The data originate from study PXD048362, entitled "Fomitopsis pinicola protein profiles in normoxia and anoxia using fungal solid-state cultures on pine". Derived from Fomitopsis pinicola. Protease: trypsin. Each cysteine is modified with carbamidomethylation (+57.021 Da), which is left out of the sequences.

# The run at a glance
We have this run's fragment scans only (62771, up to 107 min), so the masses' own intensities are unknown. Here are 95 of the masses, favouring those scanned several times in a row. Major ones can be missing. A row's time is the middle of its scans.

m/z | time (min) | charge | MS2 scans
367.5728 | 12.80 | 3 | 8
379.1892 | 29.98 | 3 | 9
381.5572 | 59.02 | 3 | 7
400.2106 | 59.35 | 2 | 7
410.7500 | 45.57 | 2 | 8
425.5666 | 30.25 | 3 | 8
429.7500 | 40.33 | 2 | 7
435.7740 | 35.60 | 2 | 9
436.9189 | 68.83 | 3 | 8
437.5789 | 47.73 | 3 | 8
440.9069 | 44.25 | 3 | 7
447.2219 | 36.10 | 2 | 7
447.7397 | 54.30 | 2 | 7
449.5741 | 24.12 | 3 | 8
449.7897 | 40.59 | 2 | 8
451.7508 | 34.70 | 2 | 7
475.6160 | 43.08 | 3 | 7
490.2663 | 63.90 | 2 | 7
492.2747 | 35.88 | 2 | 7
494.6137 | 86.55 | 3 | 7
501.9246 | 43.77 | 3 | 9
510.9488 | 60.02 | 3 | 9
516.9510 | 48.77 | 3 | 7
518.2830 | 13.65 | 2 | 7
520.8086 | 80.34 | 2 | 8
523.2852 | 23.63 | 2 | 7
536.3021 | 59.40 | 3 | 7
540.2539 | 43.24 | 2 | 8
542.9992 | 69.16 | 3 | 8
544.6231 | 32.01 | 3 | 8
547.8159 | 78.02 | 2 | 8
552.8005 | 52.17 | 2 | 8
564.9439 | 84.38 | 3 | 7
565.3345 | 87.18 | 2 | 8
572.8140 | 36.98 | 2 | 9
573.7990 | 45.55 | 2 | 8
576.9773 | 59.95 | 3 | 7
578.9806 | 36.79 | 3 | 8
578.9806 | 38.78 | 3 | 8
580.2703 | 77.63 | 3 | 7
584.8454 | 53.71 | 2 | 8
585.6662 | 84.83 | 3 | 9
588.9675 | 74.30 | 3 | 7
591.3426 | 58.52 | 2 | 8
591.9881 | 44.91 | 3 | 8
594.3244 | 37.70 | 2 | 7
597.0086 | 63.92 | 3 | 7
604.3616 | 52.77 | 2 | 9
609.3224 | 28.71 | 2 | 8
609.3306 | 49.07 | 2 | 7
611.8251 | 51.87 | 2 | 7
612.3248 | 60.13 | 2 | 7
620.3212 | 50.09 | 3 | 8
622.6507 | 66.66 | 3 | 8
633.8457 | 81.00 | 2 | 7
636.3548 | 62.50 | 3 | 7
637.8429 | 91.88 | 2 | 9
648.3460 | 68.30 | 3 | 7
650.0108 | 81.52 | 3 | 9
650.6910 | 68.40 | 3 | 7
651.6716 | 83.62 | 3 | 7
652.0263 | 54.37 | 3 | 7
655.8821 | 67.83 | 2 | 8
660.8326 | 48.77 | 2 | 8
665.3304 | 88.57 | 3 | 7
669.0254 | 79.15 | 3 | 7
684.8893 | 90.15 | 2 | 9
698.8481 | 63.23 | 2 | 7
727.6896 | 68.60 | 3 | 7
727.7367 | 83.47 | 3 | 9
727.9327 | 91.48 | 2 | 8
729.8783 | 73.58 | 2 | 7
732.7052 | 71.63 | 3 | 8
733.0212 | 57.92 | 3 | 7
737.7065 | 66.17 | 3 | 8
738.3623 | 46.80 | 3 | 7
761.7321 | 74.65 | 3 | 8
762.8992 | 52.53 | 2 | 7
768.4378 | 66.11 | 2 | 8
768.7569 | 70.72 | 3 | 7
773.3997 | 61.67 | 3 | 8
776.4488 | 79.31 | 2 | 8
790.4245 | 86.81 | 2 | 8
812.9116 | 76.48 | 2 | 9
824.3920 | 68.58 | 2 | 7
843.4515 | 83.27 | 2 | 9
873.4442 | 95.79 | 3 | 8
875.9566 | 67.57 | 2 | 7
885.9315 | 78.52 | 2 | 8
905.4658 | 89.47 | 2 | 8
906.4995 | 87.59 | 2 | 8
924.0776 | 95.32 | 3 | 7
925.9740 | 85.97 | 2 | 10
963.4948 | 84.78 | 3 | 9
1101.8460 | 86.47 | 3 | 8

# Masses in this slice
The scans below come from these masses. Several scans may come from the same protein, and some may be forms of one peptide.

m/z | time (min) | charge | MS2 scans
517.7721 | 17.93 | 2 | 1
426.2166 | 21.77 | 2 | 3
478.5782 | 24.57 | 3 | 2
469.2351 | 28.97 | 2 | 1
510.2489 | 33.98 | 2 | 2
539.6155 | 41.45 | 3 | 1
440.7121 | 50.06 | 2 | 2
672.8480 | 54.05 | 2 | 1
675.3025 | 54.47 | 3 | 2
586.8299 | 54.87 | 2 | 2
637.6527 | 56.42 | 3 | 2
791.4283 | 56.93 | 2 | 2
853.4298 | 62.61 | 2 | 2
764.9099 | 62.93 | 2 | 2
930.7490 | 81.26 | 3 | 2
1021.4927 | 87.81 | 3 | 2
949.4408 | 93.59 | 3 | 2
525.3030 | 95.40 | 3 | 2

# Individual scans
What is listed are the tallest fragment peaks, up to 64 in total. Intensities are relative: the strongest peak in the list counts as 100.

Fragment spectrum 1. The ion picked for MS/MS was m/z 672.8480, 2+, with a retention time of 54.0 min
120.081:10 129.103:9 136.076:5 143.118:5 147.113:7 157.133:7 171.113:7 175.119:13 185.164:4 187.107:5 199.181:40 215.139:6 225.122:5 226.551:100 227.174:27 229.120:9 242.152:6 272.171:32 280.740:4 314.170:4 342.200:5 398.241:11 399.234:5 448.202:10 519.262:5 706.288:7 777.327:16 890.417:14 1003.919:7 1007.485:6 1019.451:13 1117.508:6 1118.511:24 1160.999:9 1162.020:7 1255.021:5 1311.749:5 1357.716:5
Peptide matches:
1. LIVEIAEEGEDK (99%)
Ions assigned: 129.10 is y1-18, 147.11 is y1, 199.18 is a2, 227.17 is b2, 314.17 is internal-EIA, 342.20 is internal-IVE, 448.20 is y4, 706.29 is y6, 777.33 is y7, 890.42 is y8, 1019.45 is y9, 1118.51 is y10

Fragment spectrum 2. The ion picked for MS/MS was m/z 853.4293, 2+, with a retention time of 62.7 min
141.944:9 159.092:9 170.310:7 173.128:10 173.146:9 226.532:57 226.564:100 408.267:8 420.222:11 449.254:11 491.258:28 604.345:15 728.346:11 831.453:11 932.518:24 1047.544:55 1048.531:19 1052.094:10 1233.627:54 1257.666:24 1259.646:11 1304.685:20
Peptide matches:
1. VTNSAWDTNLIAASSR (99%)
Ions assigned: 159.09 is Imm-W, 173.13 is a2, 420.22 is y4, 491.26 is y5, 604.35 is y6, 932.52 is y9, 1047.54 is y10, 1233.63 is y11

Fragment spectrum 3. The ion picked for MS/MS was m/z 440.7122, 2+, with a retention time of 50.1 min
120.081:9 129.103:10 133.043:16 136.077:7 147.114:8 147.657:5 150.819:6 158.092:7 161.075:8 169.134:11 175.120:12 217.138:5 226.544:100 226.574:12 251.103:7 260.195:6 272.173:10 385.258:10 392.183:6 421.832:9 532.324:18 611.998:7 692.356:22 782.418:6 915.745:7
Peptide matches:
1. GMCFLPR (99%)
Ions assigned: 120.08 is Imm-F, 133.04 is Imm-C(cam), 158.09 is y1-17, 161.08 is a2, 175.12 is y1, 272.17 is y2, 385.26 is y3, 532.32 is y4, 692.36 is y5

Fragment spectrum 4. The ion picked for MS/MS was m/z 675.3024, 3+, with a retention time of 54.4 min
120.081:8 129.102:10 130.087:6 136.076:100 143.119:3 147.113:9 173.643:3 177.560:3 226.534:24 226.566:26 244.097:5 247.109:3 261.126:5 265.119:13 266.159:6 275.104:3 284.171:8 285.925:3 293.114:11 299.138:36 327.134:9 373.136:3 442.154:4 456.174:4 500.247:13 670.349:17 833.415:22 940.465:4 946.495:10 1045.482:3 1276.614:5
Peptide matches:
1. YYEYESDQLYGLSEHK (99%)
Ions assigned: 129.10 is y1-18, 130.09 is y1-17, 136.08 is Imm-Y, 147.11 is y1, 265.12 is internal-YE-28, 266.16 is y2-18, 275.10 is internal-YE-18, 284.17 is y2, 293.11 is internal-YE, 299.14 is a2, 327.13 is b2, 456.17 is b3, 500.25 is y4, 670.35 is y6, 833.42 is y7, 946.50 is y8, 1276.61 is y11

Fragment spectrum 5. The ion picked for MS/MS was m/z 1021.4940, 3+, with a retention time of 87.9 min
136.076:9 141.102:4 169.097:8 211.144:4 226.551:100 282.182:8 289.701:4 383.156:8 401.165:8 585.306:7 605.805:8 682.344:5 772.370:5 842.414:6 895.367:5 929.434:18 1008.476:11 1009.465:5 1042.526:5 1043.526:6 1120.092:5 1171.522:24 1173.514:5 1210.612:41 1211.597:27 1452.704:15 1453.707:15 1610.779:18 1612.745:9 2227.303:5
Peptide matches:
1. KSDSFQSDIYPLAPSSEPALSAGEFFSGK (90%)
Ions assigned: 136.08 is Imm-Y, 141.10 is internal-AP-28, 169.10 is internal-AP, 211.14 is internal-PL, 282.18 is internal-PLA, 401.17 is b4-17, 585.31 is y5, 605.81 is y12^2, 842.41 is y8, 895.37 is b8, 929.43 is y9, 1008.48 is b9, 1042.53 is y10, 1043.53 is y10 13C, 1171.52 is b10, 1210.61 is y12, 1452.70 is b13, 1453.71 is b13 13C, 1610.78 is y16

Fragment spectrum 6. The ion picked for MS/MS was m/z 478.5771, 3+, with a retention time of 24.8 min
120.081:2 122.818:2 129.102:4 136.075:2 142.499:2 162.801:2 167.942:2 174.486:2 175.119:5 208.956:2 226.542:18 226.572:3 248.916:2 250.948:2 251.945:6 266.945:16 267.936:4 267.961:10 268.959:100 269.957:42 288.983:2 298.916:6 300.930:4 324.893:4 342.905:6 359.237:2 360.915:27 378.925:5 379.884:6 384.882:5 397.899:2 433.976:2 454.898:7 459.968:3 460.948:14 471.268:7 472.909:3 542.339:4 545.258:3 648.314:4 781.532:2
Peptide matches:
1. RSLNVSECEIAR (90%)
Ions assigned: 175.12 is y1, 359.24 is y3, 471.27 is b4, 472.91 is parent-17^3, 648.31 is y5

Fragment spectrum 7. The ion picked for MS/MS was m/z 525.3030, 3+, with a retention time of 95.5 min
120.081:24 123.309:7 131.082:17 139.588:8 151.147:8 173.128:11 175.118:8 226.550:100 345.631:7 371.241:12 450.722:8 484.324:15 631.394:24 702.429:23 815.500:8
Peptide matches:
1. LSASSIEAIAFIVPR (90%)
Ions assigned: 120.08 is Imm-F, 173.13 is a2, 175.12 is y1, 371.24 is y3, 484.32 is y4, 631.39 is y5, 702.43 is y6, 815.50 is y7

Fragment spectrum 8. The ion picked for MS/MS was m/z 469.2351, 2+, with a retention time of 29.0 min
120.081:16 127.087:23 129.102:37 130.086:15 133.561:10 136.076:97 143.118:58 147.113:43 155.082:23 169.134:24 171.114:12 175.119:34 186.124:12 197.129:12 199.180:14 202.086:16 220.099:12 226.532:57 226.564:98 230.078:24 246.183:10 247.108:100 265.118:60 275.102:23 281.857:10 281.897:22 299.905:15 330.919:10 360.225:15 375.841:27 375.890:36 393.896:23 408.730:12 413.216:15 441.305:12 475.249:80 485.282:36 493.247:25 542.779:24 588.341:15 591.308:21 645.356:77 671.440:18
Peptide matches:
1. EYGIDNVK (99%)
Ions assigned: 129.10 is y1-18, 130.09 is y1-17, 136.08 is Imm-Y, 147.11 is y1, 246.18 is y2, 265.12 is a2, 275.10 is b2-18, 360.23 is y3, 475.25 is y4, 588.34 is y5, 645.36 is y6

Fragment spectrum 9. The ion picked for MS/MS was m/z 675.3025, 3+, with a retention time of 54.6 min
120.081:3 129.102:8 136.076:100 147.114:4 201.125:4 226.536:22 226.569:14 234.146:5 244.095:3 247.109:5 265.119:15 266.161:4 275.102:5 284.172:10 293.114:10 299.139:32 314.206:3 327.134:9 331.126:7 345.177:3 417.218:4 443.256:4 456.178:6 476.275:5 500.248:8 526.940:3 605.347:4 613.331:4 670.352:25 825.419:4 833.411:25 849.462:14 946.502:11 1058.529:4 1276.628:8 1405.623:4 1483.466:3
Same precursor as scan 4 and at about the same time. Recurring here: scan 4's b3, y1, y2, y4, y6, y7, y8 and y11.
Peptide matches:
1. YYEYESDQLYGLSEHK (99%)
Ions assigned: 129.10 is y1-18, 136.08 is Imm-Y, 147.11 is y1, 201.13 is internal-LS, 244.10 is internal-DQ, 265.12 is internal-YE-28, 266.16 is y2-18, 275.10 is internal-YE-18, 284.17 is y2, 293.11 is internal-YE, 299.14 is a2, 327.13 is b2, 331.13 is internal-SDQ, 417.22 is y7^2, 456.18 is b3, 500.25 is y4, 613.33 is y5, 670.35 is y6, 833.41 is y7, 946.50 is y8, 1276.63 is y11

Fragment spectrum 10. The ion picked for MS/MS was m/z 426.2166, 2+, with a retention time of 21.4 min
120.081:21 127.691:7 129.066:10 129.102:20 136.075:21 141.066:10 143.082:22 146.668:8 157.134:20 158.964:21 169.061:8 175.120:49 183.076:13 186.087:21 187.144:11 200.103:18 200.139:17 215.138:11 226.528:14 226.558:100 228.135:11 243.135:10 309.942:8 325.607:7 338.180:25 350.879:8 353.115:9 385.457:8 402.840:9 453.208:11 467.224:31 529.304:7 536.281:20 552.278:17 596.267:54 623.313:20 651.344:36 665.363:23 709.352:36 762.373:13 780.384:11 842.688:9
Peptide matches:
1. AALEEYR (99%)
Ions assigned: 136.08 is Imm-Y, 143.08 is b2, 175.12 is y1, 338.18 is y2, 467.22 is y3, 596.27 is y4, 709.35 is y5, 762.37 is y6-18, 780.38 is y6

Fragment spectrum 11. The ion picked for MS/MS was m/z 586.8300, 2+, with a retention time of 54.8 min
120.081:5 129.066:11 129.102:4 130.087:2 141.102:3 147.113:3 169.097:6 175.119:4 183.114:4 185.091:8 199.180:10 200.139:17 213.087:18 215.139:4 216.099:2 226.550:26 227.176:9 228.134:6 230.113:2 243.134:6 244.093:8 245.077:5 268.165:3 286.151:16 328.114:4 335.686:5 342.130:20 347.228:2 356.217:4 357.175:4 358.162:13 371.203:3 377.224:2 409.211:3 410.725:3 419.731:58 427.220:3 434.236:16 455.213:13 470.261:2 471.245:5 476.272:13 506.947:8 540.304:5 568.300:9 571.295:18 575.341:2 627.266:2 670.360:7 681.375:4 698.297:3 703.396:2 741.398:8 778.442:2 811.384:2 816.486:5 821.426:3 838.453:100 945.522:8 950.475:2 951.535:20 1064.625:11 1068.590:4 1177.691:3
Peptide matches:
1. NLELQVESIK (90%)
Ions assigned: 129.10 is y1-18, 130.09 is y1-17, 147.11 is y1, 200.14 is a2, 228.13 is b2, 347.23 is y3, 357.18 is b3, 470.26 is b4, 476.27 is y4, 575.34 is y5, 703.40 is y6, 816.49 is y7, 945.52 is y8

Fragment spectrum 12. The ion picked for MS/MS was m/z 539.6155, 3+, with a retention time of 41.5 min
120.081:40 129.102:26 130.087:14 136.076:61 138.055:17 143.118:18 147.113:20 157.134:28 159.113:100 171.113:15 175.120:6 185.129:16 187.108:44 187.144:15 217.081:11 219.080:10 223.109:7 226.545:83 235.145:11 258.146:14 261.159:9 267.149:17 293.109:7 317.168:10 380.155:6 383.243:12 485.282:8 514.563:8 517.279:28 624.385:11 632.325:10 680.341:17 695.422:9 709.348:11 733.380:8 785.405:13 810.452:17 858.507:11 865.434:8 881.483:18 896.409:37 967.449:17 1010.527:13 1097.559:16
Peptide matches:
1. SVAVYSEADAGALHVK (99%)
Ions assigned: 129.10 is y1-18, 130.09 is y1-17, 136.08 is Imm-Y, 143.12 is internal-VA-28, 147.11 is y1, 157.13 is internal-AL-28, 159.11 is a2, 171.11 is internal-VA, 185.13 is internal-AL, 187.11 is b2, 217.08 is internal-SE, 258.15 is b3, 383.24 is y3, 624.39 is y6, 680.34 is y13^2, 695.42 is y7, 810.45 is y8, 881.48 is y9, 1010.53 is y10, 1097.56 is y11

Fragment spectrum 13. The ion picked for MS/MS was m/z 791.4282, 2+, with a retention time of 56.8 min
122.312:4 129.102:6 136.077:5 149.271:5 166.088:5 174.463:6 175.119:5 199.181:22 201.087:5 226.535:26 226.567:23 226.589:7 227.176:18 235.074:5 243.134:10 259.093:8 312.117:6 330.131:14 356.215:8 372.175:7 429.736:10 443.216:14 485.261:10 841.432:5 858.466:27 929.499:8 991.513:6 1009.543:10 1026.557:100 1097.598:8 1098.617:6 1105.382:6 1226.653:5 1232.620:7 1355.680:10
Peptide matches:
1. IIEEAPAPGLSSELR (99%)
Ions assigned: 175.12 is y1, 199.18 is a2, 201.09 is internal-EA, 227.18 is b2, 243.13 is internal-IE, 259.09 is internal-EE, 312.12 is internal-EEA-18, 330.13 is internal-EEA, 356.22 is b3, 372.18 is internal-IEE, 429.74 is y8^2, 443.22 is internal-IEEA, 485.26 is b4, 841.43 is y8-17, 858.47 is y8, 929.50 is y9, 1009.54 is y10-17, 1026.56 is y10, 1097.60 is y11, 1226.65 is y12, 1355.68 is y13

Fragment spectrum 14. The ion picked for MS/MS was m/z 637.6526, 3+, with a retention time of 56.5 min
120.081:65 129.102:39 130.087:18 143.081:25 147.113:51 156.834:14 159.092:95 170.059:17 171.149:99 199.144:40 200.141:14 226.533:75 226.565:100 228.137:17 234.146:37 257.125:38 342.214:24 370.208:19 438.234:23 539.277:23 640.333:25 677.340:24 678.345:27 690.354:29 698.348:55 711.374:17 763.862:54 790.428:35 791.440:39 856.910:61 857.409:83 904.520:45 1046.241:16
Peptide matches:
1. VVWMGERDNIATTGFSK (99%)
Ions assigned: 120.08 is Imm-F, 129.10 is y1-18, 130.09 is y1-17, 147.11 is y1, 159.09 is Imm-W, 171.15 is a2, 199.14 is b2, 200.14 is internal-NI-28, 228.14 is internal-NI, 234.15 is y2, 438.23 is y4, 539.28 is y5, 640.33 is y6, 698.35 is y13^2, 711.37 is y7, 763.86 is y14^2, 856.91 is y15^2, 857.41 is y15^2 13C

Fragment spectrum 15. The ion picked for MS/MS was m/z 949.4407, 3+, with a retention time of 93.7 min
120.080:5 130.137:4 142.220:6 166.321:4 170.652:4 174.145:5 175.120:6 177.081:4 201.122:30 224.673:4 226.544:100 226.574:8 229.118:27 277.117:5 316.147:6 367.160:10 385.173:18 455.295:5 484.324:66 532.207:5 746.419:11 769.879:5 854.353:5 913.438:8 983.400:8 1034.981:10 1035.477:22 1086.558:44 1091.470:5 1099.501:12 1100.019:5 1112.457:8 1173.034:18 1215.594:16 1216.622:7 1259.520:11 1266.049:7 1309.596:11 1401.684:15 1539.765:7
Peptide matches:
1. VESSVFEGWGTEHWEPQDFDPVLR (99%)
Ions assigned: 120.08 is Imm-F, 175.12 is y1, 201.12 is a2, 229.12 is b2, 277.12 is internal-FE, 316.15 is b3, 385.17 is b4-18, 484.32 is y4, 746.42 is y6, 769.88 is y12^2, 913.44 is y15^2, 1034.98 is y17^2, 1035.48 is y17^2 13C, 1086.56 is y9, 1099.50 is y18^2, 1173.03 is y19^2, 1215.59 is y10, 1309.60 is y22^2, 1401.68 is y11

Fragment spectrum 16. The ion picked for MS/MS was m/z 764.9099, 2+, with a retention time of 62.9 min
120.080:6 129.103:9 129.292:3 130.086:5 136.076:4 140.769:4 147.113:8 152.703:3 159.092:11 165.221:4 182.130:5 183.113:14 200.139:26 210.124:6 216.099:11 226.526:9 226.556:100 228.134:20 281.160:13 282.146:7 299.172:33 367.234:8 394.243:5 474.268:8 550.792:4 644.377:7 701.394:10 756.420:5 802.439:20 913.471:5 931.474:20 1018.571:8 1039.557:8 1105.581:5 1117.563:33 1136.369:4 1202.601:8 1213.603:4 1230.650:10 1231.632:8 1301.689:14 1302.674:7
Peptide matches:
1. QVAIWETGGLNNVK (99%)
Ions assigned: 129.10 is y1-18, 130.09 is y1-17, 147.11 is y1, 159.09 is Imm-W, 200.14 is a2, 210.12 is b2-18, 216.10 is internal-TGG, 228.13 is b2, 281.16 is b3-18, 282.15 is b3-17, 299.17 is b3, 394.24 is b4-18, 474.27 is y4, 644.38 is y6, 701.39 is y7, 802.44 is y8, 913.47 is y9-18, 1117.56 is y10, 1230.65 is y11, 1301.69 is y12

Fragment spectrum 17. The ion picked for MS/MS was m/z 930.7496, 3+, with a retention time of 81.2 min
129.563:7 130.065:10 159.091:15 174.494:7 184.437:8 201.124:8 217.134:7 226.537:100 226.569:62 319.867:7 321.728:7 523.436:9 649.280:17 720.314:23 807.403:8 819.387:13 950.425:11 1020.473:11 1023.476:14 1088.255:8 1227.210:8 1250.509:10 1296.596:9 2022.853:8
Peptide matches:
1. SHSAPVLDTDWSPFNDAMVASAGDDGK (90%)
Ions assigned: 159.09 is Imm-W, 649.28 is y7, 720.31 is y8, 807.40 is b8, 819.39 is y9, 950.43 is y10, 1023.48 is b10, 1296.60 is b12

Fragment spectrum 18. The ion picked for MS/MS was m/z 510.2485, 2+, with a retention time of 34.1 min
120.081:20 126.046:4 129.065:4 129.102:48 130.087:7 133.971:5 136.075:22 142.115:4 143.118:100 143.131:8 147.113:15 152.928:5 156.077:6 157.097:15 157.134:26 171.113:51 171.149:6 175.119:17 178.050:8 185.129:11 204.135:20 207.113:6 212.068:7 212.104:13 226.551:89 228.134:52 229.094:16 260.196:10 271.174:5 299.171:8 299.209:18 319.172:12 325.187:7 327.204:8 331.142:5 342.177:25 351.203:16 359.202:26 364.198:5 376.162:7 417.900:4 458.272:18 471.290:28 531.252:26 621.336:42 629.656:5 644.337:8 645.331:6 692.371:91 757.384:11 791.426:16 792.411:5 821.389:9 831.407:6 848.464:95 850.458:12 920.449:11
Peptide matches:
1. NNFLPDSGR (90%)
Ions assigned: 120.08 is Imm-F, 175.12 is y1, 212.07 is b2-17, 229.09 is b2, 319.17 is y3, 376.16 is b3, 531.25 is y5, 644.34 is y6
Probable second peptide in the scan: AVGVAYVPSR, charge 2, m/z 509.79; its peaks: 171.11 is b2, 228.13 is b3, 327.20 is b4, 359.20 is y3, 458.27 is y4, 621.34 is y5, 692.37 is y6, 848.46 is y8

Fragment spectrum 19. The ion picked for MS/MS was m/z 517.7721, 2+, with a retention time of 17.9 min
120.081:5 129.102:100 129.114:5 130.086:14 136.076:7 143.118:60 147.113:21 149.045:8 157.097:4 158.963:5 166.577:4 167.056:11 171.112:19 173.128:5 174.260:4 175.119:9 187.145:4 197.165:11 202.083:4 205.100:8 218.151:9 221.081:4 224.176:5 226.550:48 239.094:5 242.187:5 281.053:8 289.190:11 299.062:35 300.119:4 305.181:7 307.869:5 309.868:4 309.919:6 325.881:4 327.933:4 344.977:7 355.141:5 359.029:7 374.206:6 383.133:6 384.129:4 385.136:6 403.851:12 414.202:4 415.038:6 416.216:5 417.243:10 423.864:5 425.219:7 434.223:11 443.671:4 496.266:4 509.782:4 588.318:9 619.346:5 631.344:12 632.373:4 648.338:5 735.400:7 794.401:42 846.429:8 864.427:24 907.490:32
Peptide matches:
1. AVESTIEGTK (99%)
Ions assigned: 129.10 is y1-18, 130.09 is y1-17, 143.12 is a2, 147.11 is y1, 171.11 is b2, 305.18 is y3, 416.22 is y4-18, 434.22 is y4, 846.43 is y8-18, 864.43 is y8
Probable second peptide in the scan: KLYDVQAAK, charge 2, m/z 518.30; its peaks: 218.15 is y2, 242.19 is b2, 417.24 is y4, 619.35 is b5, 631.34 is y6, 794.40 is y7, 907.49 is y8

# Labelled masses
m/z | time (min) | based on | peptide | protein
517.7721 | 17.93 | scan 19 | AVESTIEGTK | Uncharacterized protein (S8DTN6)
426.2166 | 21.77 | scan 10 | AALEEYR | Uncharacterized protein (S8DTN6)
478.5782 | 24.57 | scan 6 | RSLNVSECEIAR | Coronin (S8DUH9)
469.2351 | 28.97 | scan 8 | EYGIDNVK | Coronin (S8DUH9)
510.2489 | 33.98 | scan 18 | NNFLPDSGR | Uncharacterized protein (S8DTN6)
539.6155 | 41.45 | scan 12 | SVAVYSEADAGALHVK | Uncharacterized protein (S8DTN6)
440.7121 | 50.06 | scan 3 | GMCFLPR | Coronin (S8DUH9)
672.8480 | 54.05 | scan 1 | LIVEIAEEGEDK | Uncharacterized protein (S8DTN6)
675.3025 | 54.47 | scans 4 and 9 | YYEYESDQLYGLSEHK | Coronin (S8DUH9)
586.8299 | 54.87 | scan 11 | NLELQVESIK | Coronin (S8DUH9)
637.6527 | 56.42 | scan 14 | VVWMGERDNIATTGFSK | Coronin (S8DUH9)
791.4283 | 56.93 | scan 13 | IIEEAPAPGLSSELR | Uncharacterized protein (S8DTN6)
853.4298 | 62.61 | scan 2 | VTNSAWDTNLIAASSR | Coronin (S8DUH9)
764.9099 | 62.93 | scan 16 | QVAIWETGGLNNVK | Coronin (S8DUH9)
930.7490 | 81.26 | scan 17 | SHSAPVLDTDWSPFNDAMVASAGDDGK | Coronin (S8DUH9)
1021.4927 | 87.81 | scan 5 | KSDSFQSDIYPLAPSSEPALSAGEFFSGK | Coronin (S8DUH9)
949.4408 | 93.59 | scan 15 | VESSVFEGWGTEHWEPQDFDPVLR | Coronin (S8DUH9)
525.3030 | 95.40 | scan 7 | LSASSIEAIAFIVPR | Coronin (S8DUH9)

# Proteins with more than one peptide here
- Scans 1, 10, 12, 13, 18 and 19: 6 peptides of Uncharacterized protein (FOMPIDRAFT_1038295, S8DTN6, Fomitopsis schrenkii). These scans cover residues 44-59, 254-268, 363-371, 455-461, 604-613 and 739-750 of its 750 residues.
- Scans 2, 3, 4, 5, 6, 7, 8, 9, 11, 14, 15, 16 and 17: 12 peptides of Coronin (FOMPIDRAFT_1026006, S8DUH9, Fomitopsis schrenkii). These scans cover residues 21-44, 87-113, 119-142, 241-257, 262-275, 308-323, 330-348, 352-395 and 505-514 of its 526 residues.